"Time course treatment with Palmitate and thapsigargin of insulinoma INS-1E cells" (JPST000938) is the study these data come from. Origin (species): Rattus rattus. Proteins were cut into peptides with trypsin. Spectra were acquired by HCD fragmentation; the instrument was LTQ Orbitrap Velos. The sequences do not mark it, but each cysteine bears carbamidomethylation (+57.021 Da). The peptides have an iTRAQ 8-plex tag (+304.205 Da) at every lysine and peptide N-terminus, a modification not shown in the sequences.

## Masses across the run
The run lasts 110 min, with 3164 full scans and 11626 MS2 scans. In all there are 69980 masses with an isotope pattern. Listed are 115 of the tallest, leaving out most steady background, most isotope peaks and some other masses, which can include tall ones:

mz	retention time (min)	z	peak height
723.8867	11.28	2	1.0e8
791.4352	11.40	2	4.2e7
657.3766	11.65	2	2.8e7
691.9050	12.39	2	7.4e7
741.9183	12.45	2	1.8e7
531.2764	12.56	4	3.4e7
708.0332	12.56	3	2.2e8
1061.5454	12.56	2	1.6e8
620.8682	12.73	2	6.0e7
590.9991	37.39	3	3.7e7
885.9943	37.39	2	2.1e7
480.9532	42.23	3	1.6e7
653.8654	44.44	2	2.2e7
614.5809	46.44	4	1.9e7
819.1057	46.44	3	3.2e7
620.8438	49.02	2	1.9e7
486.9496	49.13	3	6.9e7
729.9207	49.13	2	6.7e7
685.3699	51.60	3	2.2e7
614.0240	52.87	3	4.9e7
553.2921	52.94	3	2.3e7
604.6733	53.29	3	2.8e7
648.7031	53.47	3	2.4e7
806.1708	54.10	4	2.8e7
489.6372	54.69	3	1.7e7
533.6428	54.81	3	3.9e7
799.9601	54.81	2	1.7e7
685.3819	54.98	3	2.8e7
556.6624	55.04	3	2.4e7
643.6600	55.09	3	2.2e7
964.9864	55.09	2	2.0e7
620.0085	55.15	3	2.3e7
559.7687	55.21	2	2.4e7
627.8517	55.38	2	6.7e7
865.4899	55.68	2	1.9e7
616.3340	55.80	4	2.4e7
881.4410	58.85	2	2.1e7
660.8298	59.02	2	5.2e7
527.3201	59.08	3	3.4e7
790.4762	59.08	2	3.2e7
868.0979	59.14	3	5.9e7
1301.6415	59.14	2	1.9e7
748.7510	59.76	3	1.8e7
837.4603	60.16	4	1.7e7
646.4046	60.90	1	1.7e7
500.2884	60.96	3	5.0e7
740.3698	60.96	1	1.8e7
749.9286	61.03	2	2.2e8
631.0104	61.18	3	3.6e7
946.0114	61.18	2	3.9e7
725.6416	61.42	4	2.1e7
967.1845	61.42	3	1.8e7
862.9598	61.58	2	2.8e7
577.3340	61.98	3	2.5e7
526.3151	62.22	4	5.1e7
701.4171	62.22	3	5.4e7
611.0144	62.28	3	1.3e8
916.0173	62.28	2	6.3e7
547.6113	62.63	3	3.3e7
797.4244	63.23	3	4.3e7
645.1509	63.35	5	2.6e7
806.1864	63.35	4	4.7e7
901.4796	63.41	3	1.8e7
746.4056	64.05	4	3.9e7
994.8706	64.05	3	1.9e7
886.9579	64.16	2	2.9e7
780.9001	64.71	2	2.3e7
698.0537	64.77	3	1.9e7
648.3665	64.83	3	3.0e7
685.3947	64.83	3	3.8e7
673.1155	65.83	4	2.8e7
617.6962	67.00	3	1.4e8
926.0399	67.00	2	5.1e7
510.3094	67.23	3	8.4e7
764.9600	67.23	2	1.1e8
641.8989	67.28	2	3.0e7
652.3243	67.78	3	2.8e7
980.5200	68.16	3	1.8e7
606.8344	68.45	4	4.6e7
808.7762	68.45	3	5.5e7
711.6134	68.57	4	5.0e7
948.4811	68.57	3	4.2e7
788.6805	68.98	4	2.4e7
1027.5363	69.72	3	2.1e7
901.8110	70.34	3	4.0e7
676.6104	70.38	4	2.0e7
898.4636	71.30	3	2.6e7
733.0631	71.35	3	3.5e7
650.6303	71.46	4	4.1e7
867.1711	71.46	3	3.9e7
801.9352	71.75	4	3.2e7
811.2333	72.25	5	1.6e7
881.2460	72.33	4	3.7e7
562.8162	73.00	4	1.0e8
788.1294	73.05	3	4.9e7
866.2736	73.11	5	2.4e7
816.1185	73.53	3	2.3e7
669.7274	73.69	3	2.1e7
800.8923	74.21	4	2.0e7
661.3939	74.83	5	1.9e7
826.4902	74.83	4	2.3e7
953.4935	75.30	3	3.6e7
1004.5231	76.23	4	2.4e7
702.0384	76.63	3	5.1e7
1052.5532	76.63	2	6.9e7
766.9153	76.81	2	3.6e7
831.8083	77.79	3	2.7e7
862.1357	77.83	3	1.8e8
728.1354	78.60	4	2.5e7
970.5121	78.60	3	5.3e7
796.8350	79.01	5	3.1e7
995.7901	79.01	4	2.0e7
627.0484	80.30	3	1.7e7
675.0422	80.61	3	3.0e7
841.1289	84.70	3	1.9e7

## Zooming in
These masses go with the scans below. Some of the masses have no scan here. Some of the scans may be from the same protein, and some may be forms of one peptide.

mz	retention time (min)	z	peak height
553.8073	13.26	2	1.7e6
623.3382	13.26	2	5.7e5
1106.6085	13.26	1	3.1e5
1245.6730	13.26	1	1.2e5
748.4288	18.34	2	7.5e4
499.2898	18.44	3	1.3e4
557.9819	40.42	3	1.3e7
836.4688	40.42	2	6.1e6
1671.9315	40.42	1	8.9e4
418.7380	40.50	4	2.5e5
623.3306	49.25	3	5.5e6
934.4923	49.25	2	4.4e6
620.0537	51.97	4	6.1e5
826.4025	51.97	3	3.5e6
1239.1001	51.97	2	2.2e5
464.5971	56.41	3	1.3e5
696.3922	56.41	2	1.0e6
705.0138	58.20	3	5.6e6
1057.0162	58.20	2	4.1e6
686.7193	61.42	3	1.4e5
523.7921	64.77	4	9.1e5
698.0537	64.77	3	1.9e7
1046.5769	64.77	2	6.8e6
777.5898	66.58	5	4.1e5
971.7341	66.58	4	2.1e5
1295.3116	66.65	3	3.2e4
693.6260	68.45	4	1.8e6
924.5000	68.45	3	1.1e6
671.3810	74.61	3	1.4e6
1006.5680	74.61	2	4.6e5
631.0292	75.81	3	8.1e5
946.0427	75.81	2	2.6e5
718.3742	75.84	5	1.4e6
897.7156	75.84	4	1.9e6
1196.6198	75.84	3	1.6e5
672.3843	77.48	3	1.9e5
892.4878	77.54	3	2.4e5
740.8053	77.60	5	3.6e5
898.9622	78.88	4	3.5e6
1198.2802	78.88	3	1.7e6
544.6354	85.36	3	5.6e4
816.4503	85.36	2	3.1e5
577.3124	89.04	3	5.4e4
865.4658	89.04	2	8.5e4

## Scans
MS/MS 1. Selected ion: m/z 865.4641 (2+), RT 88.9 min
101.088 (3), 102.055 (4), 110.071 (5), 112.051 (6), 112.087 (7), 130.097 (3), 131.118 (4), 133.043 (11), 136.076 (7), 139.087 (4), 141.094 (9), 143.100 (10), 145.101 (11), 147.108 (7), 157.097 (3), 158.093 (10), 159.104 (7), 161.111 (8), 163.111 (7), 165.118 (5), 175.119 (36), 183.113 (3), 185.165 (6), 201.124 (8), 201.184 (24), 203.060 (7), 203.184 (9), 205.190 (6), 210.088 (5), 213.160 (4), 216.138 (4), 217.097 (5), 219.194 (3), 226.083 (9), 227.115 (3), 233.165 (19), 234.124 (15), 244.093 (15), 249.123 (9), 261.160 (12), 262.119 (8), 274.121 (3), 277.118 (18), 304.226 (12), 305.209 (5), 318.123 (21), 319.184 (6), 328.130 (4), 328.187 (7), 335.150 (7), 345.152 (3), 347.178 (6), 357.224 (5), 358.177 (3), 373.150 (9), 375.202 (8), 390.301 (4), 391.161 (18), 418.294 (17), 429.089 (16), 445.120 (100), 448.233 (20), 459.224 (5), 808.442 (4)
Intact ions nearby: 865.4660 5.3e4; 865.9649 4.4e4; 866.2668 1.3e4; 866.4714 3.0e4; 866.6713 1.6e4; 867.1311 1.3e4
Ion assignments: [(175.119, "y1"), (335.150, "y2"), (448.233, "y3"), (418.294, "b1"), (808.442, "b4"), (158.093, "y1-NH3"), (318.123, "y2-NH3"), (390.301, "a1"), (102.055, "E immonium"), (112.087, "R-NH3 immonium"), (133.043, "C(cam) immonium"), (305.209, "tag ion")]
What it could be:
#1 LFENFLVDICR (prob. 99%)
Source protein: Inositol 1,4,5-trisphosphate-gated calcium channel ITPR1 (Itpr1, P29994, Rattus norvegicus)

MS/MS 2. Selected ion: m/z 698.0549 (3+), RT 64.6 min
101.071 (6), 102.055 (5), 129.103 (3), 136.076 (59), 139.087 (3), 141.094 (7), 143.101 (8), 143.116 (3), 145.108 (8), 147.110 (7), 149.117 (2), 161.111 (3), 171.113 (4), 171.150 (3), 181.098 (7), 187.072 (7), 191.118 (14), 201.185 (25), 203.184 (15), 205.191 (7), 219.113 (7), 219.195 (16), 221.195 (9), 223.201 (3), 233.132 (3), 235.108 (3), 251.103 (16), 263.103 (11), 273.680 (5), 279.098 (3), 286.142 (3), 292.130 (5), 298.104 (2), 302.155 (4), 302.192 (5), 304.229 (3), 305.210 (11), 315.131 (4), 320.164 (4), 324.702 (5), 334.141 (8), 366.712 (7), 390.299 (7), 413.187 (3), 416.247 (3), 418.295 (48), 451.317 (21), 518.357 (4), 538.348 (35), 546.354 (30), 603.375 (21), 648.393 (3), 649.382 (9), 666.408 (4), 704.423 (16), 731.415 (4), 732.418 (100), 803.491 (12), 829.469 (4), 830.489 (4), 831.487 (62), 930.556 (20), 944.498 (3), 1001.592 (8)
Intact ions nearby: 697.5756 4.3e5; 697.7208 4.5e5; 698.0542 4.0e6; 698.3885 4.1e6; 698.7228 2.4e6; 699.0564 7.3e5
Ion assignments: [(451.317, "y1"), (538.348, "y2"), (666.408, "y3"), (829.469, "y4"), (944.498, "y5"), (418.295, "b1"), (546.354, "b2"), (603.375, "b3"), (732.418, "b4"), (831.487, "b5"), (930.556, "b6"), (1001.592, "b7"), (648.393, "y3-H2O"), (649.382, "y3-NH3"), (324.702, "y3-H2O++"), (390.299, "a1"), (518.357, "a2"), (704.423, "a4"), (803.491, "a5"), (143.116, "internal-VA-CO"), (171.113, "internal-VA"), (187.072, "internal-GE"), (191.118, "internal-AF-CO"), (219.113, "internal-AF"), (235.108, "internal-FD-CO"), (251.103, "internal-DY-CO"), (263.103, "internal-FD"), (279.098, "internal-DY"), (286.142, "internal-GEV"), (292.130, "internal-YQ"), (315.131, "internal-QGE"), (334.141, "internal-AFD"), (101.071, "Q immonium"), (102.055, "E immonium"), (136.076, "Y immonium"), (305.210, "tag ion")]
What it could be:
#1 LQGEVVAFDYQSK (prob. 99%)
Source protein: Protein LSM12 homolog (Lsm12, A6HJG9, Rattus norvegicus)

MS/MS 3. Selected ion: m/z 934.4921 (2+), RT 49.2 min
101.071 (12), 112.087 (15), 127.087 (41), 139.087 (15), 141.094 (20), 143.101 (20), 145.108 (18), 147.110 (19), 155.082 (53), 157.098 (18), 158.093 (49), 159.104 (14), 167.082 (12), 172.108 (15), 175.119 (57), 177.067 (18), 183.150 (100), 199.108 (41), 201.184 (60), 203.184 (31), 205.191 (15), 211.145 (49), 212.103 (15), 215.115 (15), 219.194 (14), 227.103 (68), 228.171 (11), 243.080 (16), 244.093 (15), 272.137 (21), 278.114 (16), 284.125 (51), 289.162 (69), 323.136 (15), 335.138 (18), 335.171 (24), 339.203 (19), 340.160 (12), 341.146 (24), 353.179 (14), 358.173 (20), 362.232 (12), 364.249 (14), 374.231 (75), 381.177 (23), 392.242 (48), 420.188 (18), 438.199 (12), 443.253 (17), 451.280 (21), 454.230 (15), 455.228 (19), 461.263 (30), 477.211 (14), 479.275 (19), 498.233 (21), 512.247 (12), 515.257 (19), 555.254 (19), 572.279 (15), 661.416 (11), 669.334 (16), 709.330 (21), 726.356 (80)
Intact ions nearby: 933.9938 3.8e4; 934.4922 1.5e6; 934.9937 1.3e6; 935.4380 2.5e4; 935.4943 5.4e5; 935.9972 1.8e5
Ion assignments: [(175.119, "y1"), (289.162, "y3"), (515.257, "y5"), (572.279, "y6"), (669.334, "y7"), (726.356, "y8"), (392.242, "b1"), (479.275, "b2"), (158.093, "y1-NH3"), (215.115, "y2-NH3"), (272.137, "y3-NH3"), (498.233, "y5-NH3"), (555.254, "y6-NH3"), (709.330, "y8-NH3"), (461.263, "b2-H2O"), (364.249, "a1"), (451.280, "a2"), (212.103, "internal-GPG"), (244.093, "internal-EGG"), (284.125, "internal-GPE"), (339.203, "internal-PLQ"), (341.146, "internal-GPEG"), (381.177, "internal-PGPE"), (438.199, "internal-PGPEG"), (454.230, "internal-PLQD"), (101.071, "Q immonium"), (112.087, "R-NH3 immonium")]
What it could be:
#1 SSPLPLQDGPGPEGGR (prob. 99%)
Source protein: Coronin-7 (Coro7, O35828, Rattus norvegicus)

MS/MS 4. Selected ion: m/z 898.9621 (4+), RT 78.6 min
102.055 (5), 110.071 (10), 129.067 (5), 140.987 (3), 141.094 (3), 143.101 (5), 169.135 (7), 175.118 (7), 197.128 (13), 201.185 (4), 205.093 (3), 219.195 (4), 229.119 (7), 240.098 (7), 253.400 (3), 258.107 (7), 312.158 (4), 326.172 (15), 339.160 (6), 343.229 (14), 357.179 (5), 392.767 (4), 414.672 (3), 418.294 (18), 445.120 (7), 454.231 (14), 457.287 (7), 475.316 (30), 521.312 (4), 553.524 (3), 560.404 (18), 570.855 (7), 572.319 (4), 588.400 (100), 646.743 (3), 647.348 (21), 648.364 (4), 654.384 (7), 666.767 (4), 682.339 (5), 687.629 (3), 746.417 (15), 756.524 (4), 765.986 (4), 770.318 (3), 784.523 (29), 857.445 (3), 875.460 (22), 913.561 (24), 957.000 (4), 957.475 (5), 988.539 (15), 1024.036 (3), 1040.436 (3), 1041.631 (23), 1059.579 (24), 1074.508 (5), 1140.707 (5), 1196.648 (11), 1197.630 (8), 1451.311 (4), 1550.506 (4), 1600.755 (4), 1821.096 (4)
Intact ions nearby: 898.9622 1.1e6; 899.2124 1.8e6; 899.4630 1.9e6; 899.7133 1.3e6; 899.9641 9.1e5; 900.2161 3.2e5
Ion assignments: [(175.118, "y1"), (647.348, "y6"), (746.417, "y7"), (875.460, "y8"), (988.539, "y9"), (1059.579, "y10"), (1196.648, "y11"), (418.294, "b1"), (475.316, "b2"), (588.400, "b3"), (784.523, "b5"), (913.561, "b6"), (1041.631, "b7"), (1140.707, "b8"), (572.319, "y5-H2O"), (857.445, "y8-H2O"), (560.404, "a3"), (756.524, "a5"), (169.135, "internal-PV-CO"), (197.128, "internal-PV"), (229.119, "internal-VE"), (240.098, "internal-EQ-H2O"), (258.107, "internal-EQ"), (326.172, "internal-PVE"), (339.160, "internal-VEQ-H2O"), (357.179, "internal-VEQ"), (454.231, "internal-PVEQ"), (682.339, "internal-PVEQVE"), (102.055, "E immonium"), (110.071, "H immonium")]
What it could be:
#1 LGLPVEQVELSM(+15.99)GM(+15.99)SVDFQHAIEVGSTNIR (prob. 90%)
Source protein: Pyridoxal phosphate homeostasis protein (Plpbp, A0ABK0LN13, Rattus norvegicus)

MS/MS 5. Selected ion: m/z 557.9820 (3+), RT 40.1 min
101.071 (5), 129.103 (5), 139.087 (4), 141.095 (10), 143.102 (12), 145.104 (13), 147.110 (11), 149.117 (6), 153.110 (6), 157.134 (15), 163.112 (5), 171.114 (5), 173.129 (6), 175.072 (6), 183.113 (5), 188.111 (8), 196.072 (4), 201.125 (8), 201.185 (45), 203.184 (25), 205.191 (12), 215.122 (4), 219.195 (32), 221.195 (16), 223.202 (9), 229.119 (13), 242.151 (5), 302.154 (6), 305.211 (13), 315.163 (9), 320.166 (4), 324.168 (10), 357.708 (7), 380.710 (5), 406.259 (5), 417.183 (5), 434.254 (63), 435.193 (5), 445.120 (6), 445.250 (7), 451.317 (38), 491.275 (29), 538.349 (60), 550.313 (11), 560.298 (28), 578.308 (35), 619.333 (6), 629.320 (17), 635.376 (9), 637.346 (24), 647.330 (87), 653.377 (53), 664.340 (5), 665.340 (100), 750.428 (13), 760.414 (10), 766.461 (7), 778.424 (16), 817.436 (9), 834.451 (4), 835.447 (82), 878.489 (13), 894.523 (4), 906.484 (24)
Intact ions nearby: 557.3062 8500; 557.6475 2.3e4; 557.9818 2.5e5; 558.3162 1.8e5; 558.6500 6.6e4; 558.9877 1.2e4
Ion assignments: [(451.317, "y1"), (538.349, "y2"), (653.377, "y3"), (766.461, "y4"), (894.523, "y6"), (434.254, "b1"), (491.275, "b2"), (578.308, "b3"), (665.340, "b4"), (778.424, "b5"), (835.447, "b6"), (906.484, "b7"), (635.376, "y3-H2O"), (560.298, "b3-H2O"), (647.330, "b4-H2O"), (760.414, "b5-H2O"), (817.436, "b6-H2O"), (406.259, "a1"), (550.313, "a3"), (637.346, "a4"), (750.428, "a5"), (878.489, "a7"), (171.114, "internal-IG"), (173.129, "internal-SI-CO"), (175.072, "internal-SS"), (183.113, "internal-SI-H2O"), (201.125, "internal-SI"), (229.119, "internal-ID"), (242.151, "internal-IGA"), (305.211, "tag ion")]
What it could be:
#1 EGSSIGAIDSK (prob. 99%)
Source protein: Citrate synthase, mitochondrial (Cs, Q8VHF5, Rattus norvegicus)

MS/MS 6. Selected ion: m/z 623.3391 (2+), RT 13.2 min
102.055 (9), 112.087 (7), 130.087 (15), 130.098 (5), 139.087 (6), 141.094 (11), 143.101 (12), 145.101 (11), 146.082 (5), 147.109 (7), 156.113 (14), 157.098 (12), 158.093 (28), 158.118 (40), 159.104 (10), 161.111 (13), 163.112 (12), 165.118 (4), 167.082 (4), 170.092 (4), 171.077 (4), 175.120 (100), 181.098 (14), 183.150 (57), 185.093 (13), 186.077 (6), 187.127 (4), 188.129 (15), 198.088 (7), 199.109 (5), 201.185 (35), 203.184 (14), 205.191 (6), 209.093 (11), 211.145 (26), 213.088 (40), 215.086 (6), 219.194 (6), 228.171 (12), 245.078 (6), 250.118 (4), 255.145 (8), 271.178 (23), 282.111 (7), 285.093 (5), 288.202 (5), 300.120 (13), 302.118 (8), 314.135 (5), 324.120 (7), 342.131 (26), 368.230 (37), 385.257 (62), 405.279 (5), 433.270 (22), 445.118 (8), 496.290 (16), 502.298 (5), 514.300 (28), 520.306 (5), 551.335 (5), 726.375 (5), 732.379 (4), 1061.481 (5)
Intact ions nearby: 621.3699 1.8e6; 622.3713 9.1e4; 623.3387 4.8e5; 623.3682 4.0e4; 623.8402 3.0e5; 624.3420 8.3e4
Ion assignments: [(175.120, "y1"), (288.202, "y2"), (385.257, "y3"), (514.300, "y4"), (726.375, "y6"), (433.270, "b1"), (520.306, "b2"), (732.379, "b4"), (158.093, "y1-NH3"), (271.178, "y2-NH3"), (368.230, "y3-NH3"), (496.290, "y4-H2O"), (502.298, "b2-H2O"), (405.279, "a1"), (282.111, "internal-SPD-H2O"), (300.120, "internal-SPD"), (324.120, "internal-PDE-H2O"), (342.131, "internal-PDE"), (102.055, "E immonium"), (112.087, "R-NH3 immonium")]
What it could be:
#1 QSPDEPLR (prob. 99%)
Source protein: TAR DNA-binding protein 43 (Tardbp, A0A8I6GLU8, Rattus norvegicus)

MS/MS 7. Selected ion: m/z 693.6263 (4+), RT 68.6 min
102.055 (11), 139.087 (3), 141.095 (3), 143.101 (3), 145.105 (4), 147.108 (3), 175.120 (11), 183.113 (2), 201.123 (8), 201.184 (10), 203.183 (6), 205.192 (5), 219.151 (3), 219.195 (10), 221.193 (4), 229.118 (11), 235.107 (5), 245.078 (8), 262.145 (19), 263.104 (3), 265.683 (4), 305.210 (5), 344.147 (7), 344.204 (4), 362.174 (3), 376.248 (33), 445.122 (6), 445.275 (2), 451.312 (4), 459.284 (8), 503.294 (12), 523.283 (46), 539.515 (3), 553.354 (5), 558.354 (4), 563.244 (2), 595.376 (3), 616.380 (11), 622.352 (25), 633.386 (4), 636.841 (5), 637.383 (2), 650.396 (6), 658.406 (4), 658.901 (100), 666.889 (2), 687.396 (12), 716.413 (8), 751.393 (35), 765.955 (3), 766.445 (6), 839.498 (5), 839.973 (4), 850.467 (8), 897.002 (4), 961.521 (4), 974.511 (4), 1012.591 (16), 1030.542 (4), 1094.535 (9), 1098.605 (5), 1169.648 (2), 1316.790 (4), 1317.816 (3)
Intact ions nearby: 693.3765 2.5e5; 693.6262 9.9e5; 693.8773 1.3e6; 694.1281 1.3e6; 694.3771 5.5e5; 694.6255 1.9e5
Ion assignments: [(175.120, "y1"), (503.294, "y4"), (616.380, "y5"), (553.354, "y7++"), (1316.790, "y9"), (658.901, "y9++"), (716.413, "y10++"), (765.955, "y11++"), (839.498, "y12++"), (897.002, "y13++"), (961.521, "y14++"), (376.248, "b1"), (523.283, "b2"), (622.352, "b3"), (751.393, "b4"), (850.467, "b5"), (1094.535, "b7"), (650.396, "y9-NH3++"), (459.284, "b2-CH4SO"), (558.354, "b3-CH4SO"), (687.396, "b4-CH4SO"), (1030.542, "b7-CH4SO"), (183.113, "internal-IS-H2O"), (201.123, "internal-IS"), (229.118, "internal-VE"), (235.107, "internal-DF-CO"), (245.078, "internal-ED"), (263.104, "internal-DF"), (344.147, "internal-VED"), (362.174, "internal-DFV"), (102.055, "E immonium"), (305.210, "tag ion"), (766.445, "y11++ M+1")]
What it could be:
#1 AM(+15.99)VEVEDFVDPNGKISLQR (prob. 99%)
Source protein: Golgi brefeldin A resistant guanine nucleotide exchange factor 1 (Gbf1, F1M8X9, Rattus norvegicus)

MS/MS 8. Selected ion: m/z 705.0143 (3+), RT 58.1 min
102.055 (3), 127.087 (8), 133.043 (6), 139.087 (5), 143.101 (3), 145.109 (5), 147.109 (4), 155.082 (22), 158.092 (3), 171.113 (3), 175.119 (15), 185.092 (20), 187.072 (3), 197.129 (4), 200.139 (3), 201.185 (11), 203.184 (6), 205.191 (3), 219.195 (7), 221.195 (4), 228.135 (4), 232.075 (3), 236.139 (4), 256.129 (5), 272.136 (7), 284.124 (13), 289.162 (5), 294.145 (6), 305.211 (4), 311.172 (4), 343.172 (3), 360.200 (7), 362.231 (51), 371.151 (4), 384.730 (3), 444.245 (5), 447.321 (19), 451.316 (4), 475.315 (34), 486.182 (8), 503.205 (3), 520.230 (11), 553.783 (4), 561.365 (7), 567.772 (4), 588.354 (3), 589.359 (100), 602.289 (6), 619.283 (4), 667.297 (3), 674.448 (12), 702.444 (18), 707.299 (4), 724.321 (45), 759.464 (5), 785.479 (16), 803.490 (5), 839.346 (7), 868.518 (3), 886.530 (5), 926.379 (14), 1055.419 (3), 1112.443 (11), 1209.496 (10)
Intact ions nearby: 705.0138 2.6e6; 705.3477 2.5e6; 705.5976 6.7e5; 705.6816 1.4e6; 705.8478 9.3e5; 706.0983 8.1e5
Ion assignments: [(175.119, "y1"), (289.162, "y2"), (360.200, "y3"), (520.230, "y4"), (667.297, "y5"), (724.321, "y6"), (839.346, "y7"), (926.379, "y8"), (1055.419, "y9"), (1112.443, "y10"), (1209.496, "y11"), (362.231, "b1"), (475.315, "b2"), (589.359, "b3"), (702.444, "b4"), (803.490, "b5"), (158.092, "y1-NH3"), (272.136, "y2-NH3"), (343.172, "y3-NH3"), (503.205, "y4-NH3"), (707.299, "y6-NH3"), (785.479, "b5-H2O"), (886.530, "b6-H2O"), (447.321, "a2"), (561.365, "a3"), (674.448, "a4"), (127.087, "internal-PG-CO"), (155.082, "internal-PG"), (187.072, "internal-GE"), (200.139, "internal-LN-CO"), (228.135, "internal-LN"), (232.075, "internal-CA"), (256.129, "internal-TPG"), (284.124, "internal-PGE"), (371.151, "internal-PGES"), (486.182, "internal-PGESD"), (102.055, "E immonium"), (133.043, "C(cam) immonium"), (305.211, "tag ion")]
What it could be:
#1 GLNLTTPGESDGFCANR (prob. 99%)
Source protein: Coronin-7 (Coro7, O35828, Rattus norvegicus)

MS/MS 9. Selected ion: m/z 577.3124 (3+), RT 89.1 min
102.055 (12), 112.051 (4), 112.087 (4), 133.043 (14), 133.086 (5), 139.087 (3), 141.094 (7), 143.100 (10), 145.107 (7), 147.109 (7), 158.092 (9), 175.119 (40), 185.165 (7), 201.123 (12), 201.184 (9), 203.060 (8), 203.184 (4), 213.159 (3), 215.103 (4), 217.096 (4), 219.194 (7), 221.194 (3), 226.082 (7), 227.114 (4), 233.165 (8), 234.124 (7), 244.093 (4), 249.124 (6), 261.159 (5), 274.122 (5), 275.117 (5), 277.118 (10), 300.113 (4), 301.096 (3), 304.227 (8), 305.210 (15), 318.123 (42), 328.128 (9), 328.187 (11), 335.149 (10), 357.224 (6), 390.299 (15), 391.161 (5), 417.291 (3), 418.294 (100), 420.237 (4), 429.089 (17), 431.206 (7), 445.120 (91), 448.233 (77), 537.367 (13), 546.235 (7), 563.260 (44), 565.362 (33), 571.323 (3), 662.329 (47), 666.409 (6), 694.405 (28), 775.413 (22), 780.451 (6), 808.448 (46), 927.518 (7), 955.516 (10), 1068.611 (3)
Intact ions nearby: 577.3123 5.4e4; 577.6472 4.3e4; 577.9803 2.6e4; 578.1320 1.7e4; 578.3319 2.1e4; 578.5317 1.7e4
The same neutral mass as scan 1, in a different charge state and at about the same time. Recurring here: that scan's b1, b4, y1, y2 and y3.
Ion assignments: [(175.119, "y1"), (335.149, "y2"), (448.233, "y3"), (563.260, "y4"), (662.329, "y5"), (775.413, "y6"), (418.294, "b1"), (565.362, "b2"), (694.405, "b3"), (808.448, "b4"), (955.516, "b5"), (1068.611, "b6"), (158.092, "y1-NH3"), (318.123, "y2-NH3"), (431.206, "y3-NH3"), (546.235, "y4-NH3"), (390.299, "a1"), (537.367, "a2"), (666.409, "a3"), (780.451, "a4"), (927.518, "a5"), (185.165, "internal-LV-CO"), (213.159, "internal-LV"), (215.103, "internal-VD"), (226.082, "internal-EN-H2O"), (233.165, "internal-FL-CO"), (244.093, "internal-EN"), (249.124, "internal-FE-CO"), (261.159, "internal-FL"), (274.122, "internal-IC"), (277.118, "internal-FE"), (328.187, "internal-LVD"), (391.161, "internal-FEN"), (102.055, "E immonium"), (112.087, "R-NH3 immonium"), (133.043, "C(cam) immonium"), (305.210, "tag ion")]
What it could be:
#1 LFENFLVDICR (prob. 99%)
Source protein: Inositol 1,4,5-trisphosphate-gated calcium channel ITPR1 (Itpr1, P29994, Rattus norvegicus)

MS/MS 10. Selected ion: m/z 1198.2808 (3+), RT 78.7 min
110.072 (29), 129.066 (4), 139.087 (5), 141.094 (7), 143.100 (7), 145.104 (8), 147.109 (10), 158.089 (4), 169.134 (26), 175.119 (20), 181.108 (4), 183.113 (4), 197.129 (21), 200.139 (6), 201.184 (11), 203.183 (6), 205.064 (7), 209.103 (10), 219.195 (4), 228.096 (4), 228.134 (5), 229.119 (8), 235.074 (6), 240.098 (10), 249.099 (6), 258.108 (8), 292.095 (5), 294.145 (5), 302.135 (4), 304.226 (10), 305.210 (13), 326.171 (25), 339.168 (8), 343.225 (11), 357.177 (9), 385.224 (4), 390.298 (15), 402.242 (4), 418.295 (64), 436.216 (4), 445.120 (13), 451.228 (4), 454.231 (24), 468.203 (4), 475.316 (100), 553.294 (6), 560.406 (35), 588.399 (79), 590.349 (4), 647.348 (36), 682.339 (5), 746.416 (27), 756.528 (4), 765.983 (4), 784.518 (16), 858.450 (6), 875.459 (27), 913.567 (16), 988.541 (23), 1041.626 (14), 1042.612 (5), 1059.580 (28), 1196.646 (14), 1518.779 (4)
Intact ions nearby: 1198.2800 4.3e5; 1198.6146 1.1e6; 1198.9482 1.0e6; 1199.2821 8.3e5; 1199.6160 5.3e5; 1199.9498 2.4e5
The same neutral mass as scan 4, in a different charge state and at about the same time. The peaks in common include that scan's b7, y1, y6, y7, y8, y9, y10 and y11.
Ion assignments: [(175.119, "y1"), (402.242, "y3"), (647.348, "y6"), (746.416, "y7"), (875.459, "y8"), (988.541, "y9"), (1059.580, "y10"), (1196.646, "y11"), (418.295, "b1"), (475.316, "b2"), (588.399, "b3"), (784.518, "b5"), (913.567, "b6"), (1041.626, "b7"), (158.089, "y1-NH3"), (385.224, "y3-NH3"), (390.298, "a1"), (560.406, "a3"), (756.528, "a5"), (169.134, "internal-PV-CO"), (181.108, "internal-HA-CO"), (197.129, "internal-PV"), (200.139, "internal-QV-CO"), (205.064, "internal-M(+15.99)G"), (209.103, "internal-HA"), (228.134, "internal-QV"), (229.119, "internal-VE"), (235.074, "internal-SM(+15.99)"), (240.098, "internal-EQ-H2O"), (258.108, "internal-EQ"), (292.095, "internal-SM(+15.99)G"), (302.135, "internal-SVD"), (326.171, "internal-PVE"), (339.168, "internal-VEQ-H2O"), (357.177, "internal-VEQ"), (451.228, "internal-HAIE"), (454.231, "internal-PVEQ"), (553.294, "internal-PVEQV"), (682.339, "internal-PVEQVE"), (110.072, "H immonium"), (305.210, "tag ion"), (1042.612, "b7 M+1")]
What it could be:
#1 LGLPVEQVELSM(+15.99)GM(+15.99)SVDFQHAIEVGSTNIR (prob. 99%)
Source protein: Pyridoxal phosphate homeostasis protein (Plpbp, A0ABK0LN13, Rattus norvegicus)

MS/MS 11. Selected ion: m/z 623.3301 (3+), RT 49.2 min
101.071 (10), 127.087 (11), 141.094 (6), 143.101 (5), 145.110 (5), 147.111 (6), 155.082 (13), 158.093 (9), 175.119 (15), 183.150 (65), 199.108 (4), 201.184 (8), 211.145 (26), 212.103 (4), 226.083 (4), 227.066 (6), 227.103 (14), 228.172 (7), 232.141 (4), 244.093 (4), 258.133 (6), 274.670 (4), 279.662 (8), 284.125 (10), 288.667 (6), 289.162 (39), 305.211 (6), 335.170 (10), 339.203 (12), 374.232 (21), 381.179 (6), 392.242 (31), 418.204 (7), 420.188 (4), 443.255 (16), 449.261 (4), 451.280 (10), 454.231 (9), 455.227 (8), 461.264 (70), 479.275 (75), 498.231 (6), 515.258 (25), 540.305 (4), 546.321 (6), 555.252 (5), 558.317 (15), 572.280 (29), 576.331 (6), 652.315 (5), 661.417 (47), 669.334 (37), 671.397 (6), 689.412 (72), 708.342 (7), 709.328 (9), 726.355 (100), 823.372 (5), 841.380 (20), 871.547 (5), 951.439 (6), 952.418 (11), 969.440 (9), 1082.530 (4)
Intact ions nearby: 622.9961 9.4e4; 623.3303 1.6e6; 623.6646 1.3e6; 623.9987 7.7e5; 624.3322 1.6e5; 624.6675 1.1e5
Same neutral mass as scan 3, in a different charge state and at about the same time. Shared peaks include scan 3's b1, b2, y1, y3, y5, y6, y7 and y8.
Ion assignments: [(175.119, "y1"), (232.141, "y2"), (289.162, "y3"), (418.204, "y4"), (515.258, "y5"), (258.133, "y5++"), (572.280, "y6"), (669.334, "y7"), (335.170, "y7++"), (726.355, "y8"), (841.380, "y9"), (969.440, "y10"), (1082.530, "y11"), (392.242, "b1"), (479.275, "b2"), (576.331, "b3"), (689.412, "b4"), (158.093, "y1-NH3"), (498.231, "y5-NH3"), (555.252, "y6-NH3"), (708.342, "y8-H2O"), (709.328, "y8-NH3"), (823.372, "y9-H2O"), (952.418, "y10-NH3"), (461.264, "b2-H2O"), (558.317, "b3-H2O"), (671.397, "b4-H2O"), (451.280, "a2"), (661.417, "a4"), (127.087, "internal-GP-CO"), (155.082, "internal-GP"), (183.150, "internal-PL-CO"), (199.108, "internal-PE-CO"), (211.145, "internal-PL"), (212.103, "internal-GPG"), (227.103, "internal-PE"), (244.093, "internal-QD"), (284.125, "internal-GPE"), (339.203, "internal-PLQ"), (381.179, "internal-PGPE"), (454.231, "internal-PLQD"), (101.071, "Q immonium"), (305.211, "tag ion")]
What it could be:
#1 SSPLPLQDGPGPEGGR (prob. 99%)
Source protein: Coronin-7 (Coro7, O35828, Rattus norvegicus)

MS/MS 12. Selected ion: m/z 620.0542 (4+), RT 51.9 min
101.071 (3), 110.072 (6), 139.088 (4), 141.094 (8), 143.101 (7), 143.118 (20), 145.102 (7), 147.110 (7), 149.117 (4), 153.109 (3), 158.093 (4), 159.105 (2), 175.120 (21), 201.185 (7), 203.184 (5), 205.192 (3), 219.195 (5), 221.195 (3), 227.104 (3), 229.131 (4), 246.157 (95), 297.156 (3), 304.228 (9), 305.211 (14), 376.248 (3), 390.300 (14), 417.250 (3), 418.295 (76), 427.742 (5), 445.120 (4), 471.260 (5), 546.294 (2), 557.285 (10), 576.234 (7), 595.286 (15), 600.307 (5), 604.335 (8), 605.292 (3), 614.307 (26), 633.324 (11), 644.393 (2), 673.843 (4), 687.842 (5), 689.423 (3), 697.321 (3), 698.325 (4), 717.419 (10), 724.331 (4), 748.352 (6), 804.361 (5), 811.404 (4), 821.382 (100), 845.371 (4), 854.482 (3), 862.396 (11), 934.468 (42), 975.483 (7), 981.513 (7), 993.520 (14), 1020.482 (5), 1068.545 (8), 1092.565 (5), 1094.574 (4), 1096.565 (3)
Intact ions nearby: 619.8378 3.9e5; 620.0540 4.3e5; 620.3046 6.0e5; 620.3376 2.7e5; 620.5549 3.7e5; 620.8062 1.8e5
Ion assignments: [(175.120, "y1"), (417.250, "y3"), (546.294, "y4"), (633.324, "y5"), (748.352, "y6"), (862.396, "y7"), (975.483, "y8"), (376.248, "b1"), (604.335, "b3"), (717.419, "b4"), (854.482, "b5"), (427.742, "b5++"), (471.260, "b6++"), (557.285, "b8++"), (614.307, "b9++"), (687.842, "b10++"), (158.093, "y1-NH3"), (845.371, "y7-NH3"), (981.513, "b7-NH3"), (605.292, "b9-H2O++"), (689.423, "a4"), (101.071, "Q immonium"), (110.072, "H immonium"), (305.211, "tag ion")]
What it could be:
#1 ANNLHSGDNFQLNDSEIER (prob. 99%)
Source protein: Oxysterol-binding protein (Osbpl8, A0A0G2JXN8, Rattus norvegicus)

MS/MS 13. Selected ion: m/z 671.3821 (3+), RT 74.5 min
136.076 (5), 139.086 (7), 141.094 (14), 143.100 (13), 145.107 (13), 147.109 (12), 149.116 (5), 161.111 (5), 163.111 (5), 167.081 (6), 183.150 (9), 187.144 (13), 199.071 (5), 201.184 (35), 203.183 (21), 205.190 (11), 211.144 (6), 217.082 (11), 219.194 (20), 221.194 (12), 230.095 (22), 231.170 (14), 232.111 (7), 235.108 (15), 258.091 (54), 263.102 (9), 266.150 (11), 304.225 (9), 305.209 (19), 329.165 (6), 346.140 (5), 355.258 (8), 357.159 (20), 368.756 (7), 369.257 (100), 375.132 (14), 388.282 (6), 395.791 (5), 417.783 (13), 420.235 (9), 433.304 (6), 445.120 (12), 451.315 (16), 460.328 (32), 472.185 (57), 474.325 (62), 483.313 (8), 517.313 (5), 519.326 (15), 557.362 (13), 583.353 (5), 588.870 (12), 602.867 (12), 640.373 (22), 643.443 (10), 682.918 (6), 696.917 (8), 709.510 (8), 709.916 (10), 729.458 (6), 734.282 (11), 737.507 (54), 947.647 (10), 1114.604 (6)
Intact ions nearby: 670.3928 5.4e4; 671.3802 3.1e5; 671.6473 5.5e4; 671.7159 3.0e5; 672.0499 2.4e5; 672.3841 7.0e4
Ion assignments: [(231.170, "y2"), (737.507, "b1"), (369.257, "b1++"), (417.783, "b2++"), (947.647, "b3"), (474.325, "b3++"), (602.867, "b5++"), (709.916, "b7++"), (709.510, "a1"), (357.159, "internal-PCV"), (375.132, "internal-CVD"), (472.185, "internal-PCVD"), (734.282, "internal-PCVDFD"), (305.209, "tag ion")]
What it could be:
#1 KPLPCVDFDTLV (prob. 99%)
Source protein: phosphatidate phosphatase (Lpin3, A0A8I6AUU1, Rattus norvegicus)

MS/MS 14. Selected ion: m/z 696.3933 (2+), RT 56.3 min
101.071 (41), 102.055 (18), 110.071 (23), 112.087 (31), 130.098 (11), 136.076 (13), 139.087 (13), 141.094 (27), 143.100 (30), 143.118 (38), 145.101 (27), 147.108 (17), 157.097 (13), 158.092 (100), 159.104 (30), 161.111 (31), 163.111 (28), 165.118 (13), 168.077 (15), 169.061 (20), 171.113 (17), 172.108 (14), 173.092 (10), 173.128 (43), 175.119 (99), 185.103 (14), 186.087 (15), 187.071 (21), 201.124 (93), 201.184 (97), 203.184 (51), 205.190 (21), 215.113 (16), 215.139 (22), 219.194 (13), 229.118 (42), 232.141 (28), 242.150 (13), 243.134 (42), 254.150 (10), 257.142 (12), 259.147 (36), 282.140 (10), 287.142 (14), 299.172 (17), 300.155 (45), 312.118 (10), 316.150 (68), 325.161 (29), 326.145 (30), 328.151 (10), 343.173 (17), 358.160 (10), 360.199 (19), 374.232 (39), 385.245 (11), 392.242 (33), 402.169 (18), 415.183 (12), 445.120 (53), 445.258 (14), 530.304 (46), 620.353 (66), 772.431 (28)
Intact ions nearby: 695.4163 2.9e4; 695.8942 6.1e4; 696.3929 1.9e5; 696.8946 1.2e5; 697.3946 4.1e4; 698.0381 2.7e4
Ion assignments: [(175.119, "y1"), (232.141, "y2"), (360.199, "y3"), (530.304, "y5"), (772.431, "y7"), (392.242, "b1"), (620.353, "b3"), (158.092, "y1-NH3"), (215.113, "y2-NH3"), (343.173, "y3-NH3"), (257.142, "y5-NH3++"), (282.140, "internal-LEG-H2O"), (299.172, "internal-GLQ"), (300.155, "internal-LEG"), (358.160, "internal-DLE"), (415.183, "internal-DLEG"), (101.071, "Q immonium"), (102.055, "E immonium"), (112.087, "R-NH3 immonium")]
What it could be:
#1 SLDLEGLQGR (prob. 99%)
Source protein: Integrator complex assembly factor BRAT1 (Brat1, D3ZSM9, Rattus norvegicus)

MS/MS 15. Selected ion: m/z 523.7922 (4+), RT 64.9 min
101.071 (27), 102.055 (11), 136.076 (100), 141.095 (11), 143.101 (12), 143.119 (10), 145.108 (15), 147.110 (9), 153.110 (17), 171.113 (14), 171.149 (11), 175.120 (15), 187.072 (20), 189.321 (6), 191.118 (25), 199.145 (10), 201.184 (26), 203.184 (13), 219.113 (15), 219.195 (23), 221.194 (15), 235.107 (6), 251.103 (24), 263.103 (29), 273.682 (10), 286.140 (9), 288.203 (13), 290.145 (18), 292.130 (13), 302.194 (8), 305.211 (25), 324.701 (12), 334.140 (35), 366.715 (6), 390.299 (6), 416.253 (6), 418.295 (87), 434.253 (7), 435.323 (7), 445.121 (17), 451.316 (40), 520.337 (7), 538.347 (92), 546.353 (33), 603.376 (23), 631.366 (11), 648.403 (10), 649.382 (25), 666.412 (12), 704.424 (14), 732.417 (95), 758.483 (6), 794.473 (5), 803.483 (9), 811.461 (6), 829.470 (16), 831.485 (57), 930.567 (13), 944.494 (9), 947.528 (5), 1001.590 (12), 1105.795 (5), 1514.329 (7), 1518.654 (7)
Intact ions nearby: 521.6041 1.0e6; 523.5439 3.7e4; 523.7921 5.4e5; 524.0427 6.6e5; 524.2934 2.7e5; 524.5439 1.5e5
Same neutral mass as scan 2, at another charge and at about the same time. Recurring here: that scan's b4, b5, b7, y1, y2, y3, y4 and y5.
Ion assignments: [(451.316, "y1"), (538.347, "y2"), (666.412, "y3"), (829.470, "y4"), (944.494, "y5"), (418.295, "b1"), (546.353, "b2"), (603.376, "b3"), (732.417, "b4"), (831.485, "b5"), (1001.590, "b7"), (520.337, "y2-H2O"), (648.403, "y3-H2O"), (649.382, "y3-NH3"), (324.701, "y3-H2O++"), (811.461, "y4-H2O"), (390.299, "a1"), (704.424, "a4"), (803.483, "a5"), (143.119, "internal-VA-CO"), (171.113, "internal-VA"), (171.149, "internal-VV-CO"), (187.072, "internal-GE"), (191.118, "internal-AF-CO"), (199.145, "internal-VV"), (219.113, "internal-AF"), (235.107, "internal-FD-CO"), (263.103, "internal-FD"), (286.140, "internal-GEV"), (292.130, "internal-YQ"), (334.140, "internal-AFD"), (101.071, "Q immonium"), (102.055, "E immonium"), (136.076, "Y immonium"), (305.211, "tag ion")]
What it could be:
#1 LQGEVVAFDYQSK (prob. 99%)
Source protein: Protein LSM12 homolog (Lsm12, A6HJG9, Rattus norvegicus)

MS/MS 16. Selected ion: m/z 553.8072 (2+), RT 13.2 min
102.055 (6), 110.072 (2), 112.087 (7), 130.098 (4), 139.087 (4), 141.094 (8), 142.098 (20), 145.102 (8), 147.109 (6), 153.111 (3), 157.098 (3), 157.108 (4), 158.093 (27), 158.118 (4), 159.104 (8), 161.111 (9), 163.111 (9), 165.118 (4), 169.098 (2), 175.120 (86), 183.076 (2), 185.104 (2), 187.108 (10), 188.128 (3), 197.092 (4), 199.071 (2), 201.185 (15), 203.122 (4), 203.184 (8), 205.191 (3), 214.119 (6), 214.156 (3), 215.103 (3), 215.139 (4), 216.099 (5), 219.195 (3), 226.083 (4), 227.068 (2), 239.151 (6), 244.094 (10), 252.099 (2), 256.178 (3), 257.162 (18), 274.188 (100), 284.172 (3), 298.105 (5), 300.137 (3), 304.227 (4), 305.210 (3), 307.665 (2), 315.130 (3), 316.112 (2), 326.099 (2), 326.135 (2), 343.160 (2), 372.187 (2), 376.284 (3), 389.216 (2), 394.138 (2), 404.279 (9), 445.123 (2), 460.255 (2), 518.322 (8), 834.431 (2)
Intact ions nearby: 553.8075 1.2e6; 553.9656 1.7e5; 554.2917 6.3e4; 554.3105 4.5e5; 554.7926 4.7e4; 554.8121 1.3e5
Ion assignments: [(175.120, "y1"), (274.188, "y2"), (389.216, "y3"), (460.255, "y4"), (404.279, "b1"), (518.322, "b2"), (157.108, "y1-H2O"), (158.093, "y1-NH3"), (256.178, "y2-H2O"), (257.162, "y2-NH3"), (372.187, "y3-NH3"), (376.284, "a1"), (187.108, "internal-DV-CO"), (215.103, "internal-DV"), (216.099, "internal-NE-CO"), (226.083, "internal-NE-H2O"), (244.094, "internal-NE"), (298.105, "internal-EAD-H2O"), (315.130, "internal-NEA"), (316.112, "internal-EAD"), (102.055, "E immonium"), (112.087, "R-NH3 immonium"), (305.210, "tag ion")]
What it could be:
#1 VNEADVR (prob. 99%)
Source protein: Disks large homolog 1 (Dlg1, Q62696, Rattus norvegicus)

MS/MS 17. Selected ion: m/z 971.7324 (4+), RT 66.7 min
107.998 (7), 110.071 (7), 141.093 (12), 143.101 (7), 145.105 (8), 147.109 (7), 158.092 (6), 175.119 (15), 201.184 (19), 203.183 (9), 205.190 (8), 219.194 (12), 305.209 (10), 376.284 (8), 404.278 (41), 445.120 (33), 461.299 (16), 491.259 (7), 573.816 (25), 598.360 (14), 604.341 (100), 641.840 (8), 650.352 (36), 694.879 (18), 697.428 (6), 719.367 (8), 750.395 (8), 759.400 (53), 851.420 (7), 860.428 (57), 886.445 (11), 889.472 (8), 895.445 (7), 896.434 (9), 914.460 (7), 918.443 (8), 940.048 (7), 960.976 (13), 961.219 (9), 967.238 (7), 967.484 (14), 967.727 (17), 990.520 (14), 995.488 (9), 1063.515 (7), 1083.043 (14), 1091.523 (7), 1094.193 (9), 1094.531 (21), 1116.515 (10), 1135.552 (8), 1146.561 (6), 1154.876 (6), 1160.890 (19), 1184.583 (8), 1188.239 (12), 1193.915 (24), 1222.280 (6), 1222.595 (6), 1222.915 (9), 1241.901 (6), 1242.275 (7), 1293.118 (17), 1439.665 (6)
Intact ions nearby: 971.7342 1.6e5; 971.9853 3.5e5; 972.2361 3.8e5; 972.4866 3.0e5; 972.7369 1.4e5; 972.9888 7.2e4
Ion assignments: [(175.119, "y1"), (491.259, "y5"), (604.341, "y6"), (719.367, "y7"), (889.472, "y9"), (990.520, "y10"), (573.816, "y11++"), (694.879, "y13++"), (759.400, "y14++"), (860.428, "y16++"), (1091.523, "y20++"), (1293.118, "y25++"), (1160.890, "y33+++"), (404.278, "b1"), (461.299, "b2"), (598.360, "b3"), (697.428, "b4"), (650.352, "b9++"), (895.445, "b15++"), (1083.043, "b18++"), (1094.193, "b28+++"), (1184.583, "b31+++"), (158.092, "y1-NH3"), (750.395, "y14-H2O++"), (851.420, "y16-H2O++"), (641.840, "b9-NH3++"), (886.445, "b15-H2O++"), (376.284, "a1"), (967.238, "parent-H2O++++"), (967.484, "parent-NH3++++"), (110.071, "H immonium"), (305.209, "tag ion"), (967.727, "parent-NH3++++ M+1"), (1094.531, "b28+++ M+1")]
What it could be:
#1 VGHVTERTDASSASSFLDSDELERTGIDLGTTGR (prob. 99%)
Source protein: RNA-binding protein 39 (Rbm39, Q5BJP4, Rattus norvegicus)

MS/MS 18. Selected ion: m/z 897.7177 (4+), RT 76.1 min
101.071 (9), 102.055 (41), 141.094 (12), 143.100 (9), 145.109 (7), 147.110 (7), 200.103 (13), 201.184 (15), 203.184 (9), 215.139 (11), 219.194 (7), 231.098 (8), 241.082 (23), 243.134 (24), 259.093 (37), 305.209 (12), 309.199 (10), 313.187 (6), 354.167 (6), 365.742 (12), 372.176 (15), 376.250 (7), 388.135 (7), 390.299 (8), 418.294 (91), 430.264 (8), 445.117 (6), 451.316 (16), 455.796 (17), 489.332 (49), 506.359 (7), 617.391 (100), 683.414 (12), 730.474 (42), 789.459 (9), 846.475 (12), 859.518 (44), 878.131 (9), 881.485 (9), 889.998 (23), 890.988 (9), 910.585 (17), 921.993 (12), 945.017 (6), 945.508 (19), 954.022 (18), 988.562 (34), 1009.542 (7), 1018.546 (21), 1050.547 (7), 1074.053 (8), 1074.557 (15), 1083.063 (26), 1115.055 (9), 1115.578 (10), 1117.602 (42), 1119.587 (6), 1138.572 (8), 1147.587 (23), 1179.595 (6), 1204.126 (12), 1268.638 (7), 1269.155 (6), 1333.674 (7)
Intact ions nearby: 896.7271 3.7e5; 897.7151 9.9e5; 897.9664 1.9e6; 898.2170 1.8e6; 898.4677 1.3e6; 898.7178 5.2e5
Ion assignments: [(451.316, "y1"), (910.585, "y4"), (455.796, "y4++"), (683.414, "y8++"), (921.993, "y12++"), (1050.547, "y14++"), (1115.055, "y15++"), (1179.595, "y16++"), (418.294, "b1"), (489.332, "b2"), (617.391, "b3"), (730.474, "b4"), (859.518, "b5"), (988.562, "b6"), (1117.602, "b7"), (889.998, "y12-CH4SO++"), (1018.546, "y14-CH4SO++"), (1083.063, "y15-CH4SO++"), (1147.587, "y16-CH4SO++"), (390.299, "a1"), (200.103, "internal-AQ"), (215.139, "internal-LE-CO"), (231.098, "internal-EE-CO"), (241.082, "internal-EE-H2O"), (243.134, "internal-LE"), (259.093, "internal-EE"), (313.187, "internal-AQL"), (354.167, "internal-LEE-H2O"), (372.176, "internal-LEE"), (388.135, "internal-EEE"), (101.071, "Q immonium"), (102.055, "E immonium"), (305.209, "tag ion")]
What it could be:
#1 IAQLEEELEEEQSNM(+15.99)ELLNDRFRK (prob. 99%)
Source protein: Myosin-10 (Myh10, Q9JLT0, Rattus norvegicus)

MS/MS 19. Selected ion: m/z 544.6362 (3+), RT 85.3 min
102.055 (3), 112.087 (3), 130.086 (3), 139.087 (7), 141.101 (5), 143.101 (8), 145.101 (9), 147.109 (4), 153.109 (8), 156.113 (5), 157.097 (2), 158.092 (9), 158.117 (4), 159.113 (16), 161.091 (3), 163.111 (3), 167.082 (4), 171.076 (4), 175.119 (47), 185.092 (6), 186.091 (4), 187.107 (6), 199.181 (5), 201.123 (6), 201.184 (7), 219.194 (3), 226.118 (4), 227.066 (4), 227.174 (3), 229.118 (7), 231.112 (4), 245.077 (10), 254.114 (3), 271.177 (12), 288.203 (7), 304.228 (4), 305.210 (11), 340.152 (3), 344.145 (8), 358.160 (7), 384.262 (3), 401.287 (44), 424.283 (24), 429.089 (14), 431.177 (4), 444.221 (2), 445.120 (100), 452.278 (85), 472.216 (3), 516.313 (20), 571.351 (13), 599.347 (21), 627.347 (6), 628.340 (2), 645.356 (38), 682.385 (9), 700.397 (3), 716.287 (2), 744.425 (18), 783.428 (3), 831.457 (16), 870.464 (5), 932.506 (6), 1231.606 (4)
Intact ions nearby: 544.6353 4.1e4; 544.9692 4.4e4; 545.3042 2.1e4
Ion assignments: [(175.119, "y1"), (288.203, "y2"), (401.287, "y3"), (516.313, "y4"), (645.356, "y5"), (744.425, "y6"), (831.457, "y7"), (932.506, "y8"), (452.278, "b1"), (599.347, "b2"), (700.397, "b3"), (1231.606, "b8"), (158.092, "y1-NH3"), (271.177, "y2-NH3"), (384.262, "y3-NH3"), (627.347, "y5-H2O"), (682.385, "b3-H2O"), (783.428, "b4-H2O"), (870.464, "b5-H2O"), (424.283, "a1"), (571.351, "a2"), (159.113, "internal-SV-CO"), (187.107, "internal-SV"), (199.181, "internal-LL-CO"), (201.123, "internal-VE-CO"), (227.066, "internal-ED-H2O"), (227.174, "internal-LL"), (229.118, "internal-VE"), (245.077, "internal-ED"), (340.152, "internal-EDL-H2O"), (344.145, "internal-VED"), (358.160, "internal-EDL"), (431.177, "internal-SVED"), (102.055, "E immonium"), (112.087, "R-NH3 immonium"), (305.210, "tag ion"), (628.340, "y5-H2O M+1")]
What it could be:
#1 FFTTSVEDLLR (prob. 99%)
Source protein: Nesprin-2 (Syne2, A0A8I5ZNW6, Rattus norvegicus)

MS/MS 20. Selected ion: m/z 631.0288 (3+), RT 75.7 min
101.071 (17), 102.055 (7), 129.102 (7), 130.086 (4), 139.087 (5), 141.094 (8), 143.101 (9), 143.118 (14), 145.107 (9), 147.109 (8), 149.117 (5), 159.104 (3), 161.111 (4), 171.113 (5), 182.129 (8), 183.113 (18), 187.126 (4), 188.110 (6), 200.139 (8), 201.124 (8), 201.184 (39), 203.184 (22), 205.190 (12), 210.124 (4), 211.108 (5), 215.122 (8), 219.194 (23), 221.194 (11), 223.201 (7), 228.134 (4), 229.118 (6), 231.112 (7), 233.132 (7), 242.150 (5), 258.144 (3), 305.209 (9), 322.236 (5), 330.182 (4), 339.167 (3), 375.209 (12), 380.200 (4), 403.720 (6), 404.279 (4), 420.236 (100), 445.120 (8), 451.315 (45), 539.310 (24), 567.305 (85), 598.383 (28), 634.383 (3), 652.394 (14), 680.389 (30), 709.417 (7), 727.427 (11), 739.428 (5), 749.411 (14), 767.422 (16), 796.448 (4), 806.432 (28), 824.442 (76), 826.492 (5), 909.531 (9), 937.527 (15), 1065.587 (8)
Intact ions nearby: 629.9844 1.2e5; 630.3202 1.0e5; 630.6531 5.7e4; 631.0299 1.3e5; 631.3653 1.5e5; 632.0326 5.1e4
Ion assignments: [(451.315, "y1"), (598.383, "y2"), (727.427, "y3"), (826.492, "y4"), (420.236, "b1"), (567.305, "b2"), (680.389, "b3"), (767.422, "b4"), (824.442, "b5"), (937.527, "b6"), (1065.587, "b7"), (709.417, "y3-H2O"), (749.411, "b4-H2O"), (806.432, "b5-H2O"), (539.310, "a2"), (652.394, "a3"), (739.428, "a4"), (796.448, "a5"), (909.531, "a6"), (143.118, "internal-GI-CO"), (171.113, "internal-GI"), (183.113, "internal-LS-H2O"), (200.139, "internal-QV-CO"), (201.124, "internal-LS"), (211.108, "internal-VE-H2O"), (228.134, "internal-QV"), (229.118, "internal-VE"), (242.150, "internal-IQ"), (258.144, "internal-LSG"), (101.071, "Q immonium"), (102.055, "E immonium"), (305.209, "tag ion")]
What it could be:
#1 DFLSGIQVEFK (prob. 99%)
Source protein: Vacuolar protein sorting 13 homolog C (Vps13c, A0A8I5ZMR7, Rattus norvegicus)

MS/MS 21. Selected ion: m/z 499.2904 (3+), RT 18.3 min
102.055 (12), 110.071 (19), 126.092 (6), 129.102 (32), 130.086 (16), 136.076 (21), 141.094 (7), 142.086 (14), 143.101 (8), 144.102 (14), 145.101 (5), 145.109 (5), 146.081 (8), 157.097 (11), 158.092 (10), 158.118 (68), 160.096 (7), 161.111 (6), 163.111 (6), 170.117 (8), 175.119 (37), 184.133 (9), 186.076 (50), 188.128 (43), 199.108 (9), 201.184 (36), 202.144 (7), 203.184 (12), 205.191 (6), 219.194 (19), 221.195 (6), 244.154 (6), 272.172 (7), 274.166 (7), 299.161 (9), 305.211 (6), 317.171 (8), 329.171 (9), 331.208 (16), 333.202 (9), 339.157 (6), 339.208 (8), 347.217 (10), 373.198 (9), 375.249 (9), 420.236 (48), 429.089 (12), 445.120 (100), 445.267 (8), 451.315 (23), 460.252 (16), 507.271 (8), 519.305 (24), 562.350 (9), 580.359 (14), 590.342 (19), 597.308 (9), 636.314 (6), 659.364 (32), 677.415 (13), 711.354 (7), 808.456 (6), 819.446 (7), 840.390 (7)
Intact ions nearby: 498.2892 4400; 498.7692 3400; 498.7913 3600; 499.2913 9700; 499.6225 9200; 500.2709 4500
Ion assignments: [(451.315, "y1"), (580.359, "y2"), (677.415, "y3"), (339.208, "y3++"), (420.236, "b1"), (519.305, "b2"), (590.342, "b3"), (819.446, "b6"), (659.364, "b4-H2O"), (562.350, "a3"), (102.055, "E immonium"), (305.211, "tag ion")]
What it could be:
#1 DVASAAPEK (prob. 99%)
Source protein: DNA polymerase delta interacting protein 2 (Poldip2, A0A8I6A984, Rattus norvegicus)

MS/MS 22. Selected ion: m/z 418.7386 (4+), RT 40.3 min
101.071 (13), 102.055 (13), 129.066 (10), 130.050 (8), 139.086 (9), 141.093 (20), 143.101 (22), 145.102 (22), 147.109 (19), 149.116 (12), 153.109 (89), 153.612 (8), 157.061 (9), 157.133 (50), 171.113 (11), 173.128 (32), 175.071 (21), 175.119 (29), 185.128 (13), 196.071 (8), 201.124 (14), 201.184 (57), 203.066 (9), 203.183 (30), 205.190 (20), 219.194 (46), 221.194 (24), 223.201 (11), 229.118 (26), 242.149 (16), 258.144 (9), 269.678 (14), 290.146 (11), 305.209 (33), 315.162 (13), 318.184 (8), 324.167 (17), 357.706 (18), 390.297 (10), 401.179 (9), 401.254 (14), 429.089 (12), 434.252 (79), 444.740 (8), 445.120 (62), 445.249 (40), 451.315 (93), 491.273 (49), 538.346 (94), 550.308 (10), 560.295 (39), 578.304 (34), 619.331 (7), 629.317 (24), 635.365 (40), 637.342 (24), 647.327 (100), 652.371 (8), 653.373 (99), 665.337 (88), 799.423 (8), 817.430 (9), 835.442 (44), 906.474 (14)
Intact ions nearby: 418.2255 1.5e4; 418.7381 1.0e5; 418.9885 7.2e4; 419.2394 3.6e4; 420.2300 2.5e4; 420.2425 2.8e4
Same neutral mass as scan 5, at another charge and at about the same time. The peaks in common include that scan's b2, b3, b4, b6, b7, y1, y2 and y3.
Ion assignments: [(451.315, "y1"), (538.346, "y2"), (269.678, "y2++"), (653.373, "y3"), (434.252, "b1"), (491.273, "b2"), (578.304, "b3"), (665.337, "b4"), (835.442, "b6"), (906.474, "b7"), (635.365, "y3-H2O"), (318.184, "y3-H2O++"), (560.295, "b3-H2O"), (647.327, "b4-H2O"), (817.430, "b6-H2O"), (550.308, "a3"), (637.342, "a4"), (101.071, "internal-GA-CO"), (129.066, "internal-GA"), (157.061, "internal-SS-H2O"), (157.133, "internal-AI-CO"), (171.113, "internal-IG"), (173.128, "internal-SI-CO"), (175.071, "internal-SS"), (185.128, "internal-AI"), (201.124, "internal-SI"), (203.066, "internal-DS"), (229.118, "internal-ID"), (242.149, "internal-IGA"), (258.144, "internal-SIG"), (102.055, "E immonium"), (305.209, "tag ion")]
What it could be:
#1 EGSSIGAIDSK (prob. 99%)
Source protein: Citrate synthase, mitochondrial (Cs, Q8VHF5, Rattus norvegicus)

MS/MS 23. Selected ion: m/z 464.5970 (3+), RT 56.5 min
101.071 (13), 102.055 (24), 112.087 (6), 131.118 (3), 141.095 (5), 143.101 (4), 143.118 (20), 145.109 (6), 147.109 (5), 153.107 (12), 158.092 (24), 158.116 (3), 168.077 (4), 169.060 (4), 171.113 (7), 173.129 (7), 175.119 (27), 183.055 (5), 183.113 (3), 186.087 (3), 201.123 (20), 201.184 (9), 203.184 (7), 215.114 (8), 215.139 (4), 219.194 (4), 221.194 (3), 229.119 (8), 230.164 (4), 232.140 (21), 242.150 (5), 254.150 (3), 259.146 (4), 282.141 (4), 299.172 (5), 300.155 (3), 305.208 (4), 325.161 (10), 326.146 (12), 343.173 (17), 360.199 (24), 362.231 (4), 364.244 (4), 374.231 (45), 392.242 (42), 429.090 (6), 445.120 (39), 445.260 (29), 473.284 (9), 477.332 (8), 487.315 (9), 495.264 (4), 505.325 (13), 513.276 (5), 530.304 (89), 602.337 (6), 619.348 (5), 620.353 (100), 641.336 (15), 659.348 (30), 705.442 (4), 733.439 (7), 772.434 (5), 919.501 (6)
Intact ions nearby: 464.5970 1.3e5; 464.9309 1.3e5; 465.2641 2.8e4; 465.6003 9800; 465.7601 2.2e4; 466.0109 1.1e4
Same neutral mass as scan 14, in a different charge state and at about the same time. The peaks in common include scan 14's b1, b3, y1, y2, y3, y5 and y7.
Ion assignments: [(175.119, "y1"), (232.140, "y2"), (360.199, "y3"), (473.284, "y4"), (530.304, "y5"), (659.348, "y6"), (772.434, "y7"), (392.242, "b1"), (505.325, "b2"), (620.353, "b3"), (733.439, "b4"), (919.501, "b6"), (158.092, "y1-NH3"), (215.114, "y2-NH3"), (343.173, "y3-NH3"), (513.276, "y5-NH3"), (641.336, "y6-H2O"), (487.315, "b2-H2O"), (477.332, "a2"), (705.442, "a4"), (143.118, "internal-GL-CO"), (171.113, "internal-GL"), (186.087, "internal-QG"), (201.123, "internal-LD-CO"), (229.119, "internal-LD"), (242.150, "internal-LQ"), (282.141, "internal-LEG-H2O"), (299.172, "internal-GLQ"), (300.155, "internal-LEG"), (101.071, "Q immonium"), (102.055, "E immonium"), (112.087, "R-NH3 immonium"), (305.208, "tag ion")]
What it could be:
#1 SLDLEGLQGR (prob. 99%)
Source protein: Integrator complex assembly factor BRAT1 (Brat1, D3ZSM9, Rattus norvegicus)

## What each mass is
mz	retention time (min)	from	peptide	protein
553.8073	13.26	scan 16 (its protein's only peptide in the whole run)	VNEADVR	Dlg1 (rests on one peptide)
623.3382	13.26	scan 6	QSPDEPLR	Tardbp
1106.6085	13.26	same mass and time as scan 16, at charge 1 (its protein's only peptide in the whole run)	VNEADVR	Dlg1 (rests on one peptide)
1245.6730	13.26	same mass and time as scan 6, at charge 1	QSPDEPLR	Tardbp
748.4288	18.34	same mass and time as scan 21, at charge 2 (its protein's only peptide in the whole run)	DVASAAPEK	Poldip2 (rests on one peptide)
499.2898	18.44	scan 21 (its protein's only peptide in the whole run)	DVASAAPEK	Poldip2 (rests on one peptide)
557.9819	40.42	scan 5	EGSSIGAIDSK	Cs
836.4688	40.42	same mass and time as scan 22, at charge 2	EGSSIGAIDSK	Cs
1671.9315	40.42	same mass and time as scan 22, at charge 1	EGSSIGAIDSK	Cs
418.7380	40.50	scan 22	EGSSIGAIDSK	Cs
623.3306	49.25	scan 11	SSPLPLQDGPGPEGGR	Coro7
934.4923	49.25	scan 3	SSPLPLQDGPGPEGGR	Coro7
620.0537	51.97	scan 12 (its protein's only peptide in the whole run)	ANNLHSGDNFQLNDSEIER	Osbpl8 (rests on one peptide)
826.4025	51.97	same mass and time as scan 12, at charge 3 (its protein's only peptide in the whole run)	ANNLHSGDNFQLNDSEIER	Osbpl8 (rests on one peptide)
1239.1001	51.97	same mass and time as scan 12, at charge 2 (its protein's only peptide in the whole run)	ANNLHSGDNFQLNDSEIER	Osbpl8 (rests on one peptide)
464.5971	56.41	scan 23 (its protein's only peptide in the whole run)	SLDLEGLQGR	Brat1 (rests on one peptide)
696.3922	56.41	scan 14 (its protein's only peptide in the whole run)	SLDLEGLQGR	Brat1 (rests on one peptide)
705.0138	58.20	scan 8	GLNLTTPGESDGFCANR	Coro7
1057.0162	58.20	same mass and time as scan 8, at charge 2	GLNLTTPGESDGFCANR	Coro7
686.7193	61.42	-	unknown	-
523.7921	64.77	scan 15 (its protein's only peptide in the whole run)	LQGEVVAFDYQSK	Lsm12 (rests on one peptide)
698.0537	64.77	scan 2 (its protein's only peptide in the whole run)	LQGEVVAFDYQSK	Lsm12 (rests on one peptide)
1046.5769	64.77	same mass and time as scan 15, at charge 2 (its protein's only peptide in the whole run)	LQGEVVAFDYQSK	Lsm12 (rests on one peptide)
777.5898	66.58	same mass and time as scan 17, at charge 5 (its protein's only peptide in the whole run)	VGHVTERTDASSASSFLDSDELERTGIDLGTTGR	Rbm39 (rests on one peptide)
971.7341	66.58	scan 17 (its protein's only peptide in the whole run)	VGHVTERTDASSASSFLDSDELERTGIDLGTTGR	Rbm39 (rests on one peptide)
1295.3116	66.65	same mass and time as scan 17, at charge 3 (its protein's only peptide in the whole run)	VGHVTERTDASSASSFLDSDELERTGIDLGTTGR	Rbm39 (rests on one peptide)
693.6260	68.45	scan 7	AM(+15.99)VEVEDFVDPNGKISLQR	Gbf1
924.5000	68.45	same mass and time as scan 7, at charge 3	AM(+15.99)VEVEDFVDPNGKISLQR	Gbf1
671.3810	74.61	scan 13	KPLPCVDFDTLV	Lpin3
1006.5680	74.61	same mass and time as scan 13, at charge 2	KPLPCVDFDTLV	Lpin3
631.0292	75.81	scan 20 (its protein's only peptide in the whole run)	DFLSGIQVEFK	Vps13c (rests on one peptide)
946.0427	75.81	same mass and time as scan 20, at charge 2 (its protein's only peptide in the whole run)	DFLSGIQVEFK	Vps13c (rests on one peptide)
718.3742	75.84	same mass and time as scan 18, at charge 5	IAQLEEELEEEQSNM(+15.99)ELLNDRFRK	Myh10
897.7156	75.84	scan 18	IAQLEEELEEEQSNM(+15.99)ELLNDRFRK	Myh10
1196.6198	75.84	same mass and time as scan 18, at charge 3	IAQLEEELEEEQSNM(+15.99)ELLNDRFRK	Myh10
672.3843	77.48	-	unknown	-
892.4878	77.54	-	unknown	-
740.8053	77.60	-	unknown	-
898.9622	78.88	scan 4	LGLPVEQVELSM(+15.99)GM(+15.99)SVDFQHAIEVGSTNIR	Plpbp
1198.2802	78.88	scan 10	LGLPVEQVELSM(+15.99)GM(+15.99)SVDFQHAIEVGSTNIR	Plpbp
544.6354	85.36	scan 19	FFTTSVEDLLR	Syne2
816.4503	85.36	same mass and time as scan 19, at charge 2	FFTTSVEDLLR	Syne2
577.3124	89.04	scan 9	LFENFLVDICR	Itpr1
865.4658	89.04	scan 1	LFENFLVDICR	Itpr1

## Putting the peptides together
- Scans 3, 8 and 11: 2 peptides of Coronin-7 (Coro7, O35828, Rattus norvegicus). These scans cover residues 489-505 and 665-680 of its 922 residues.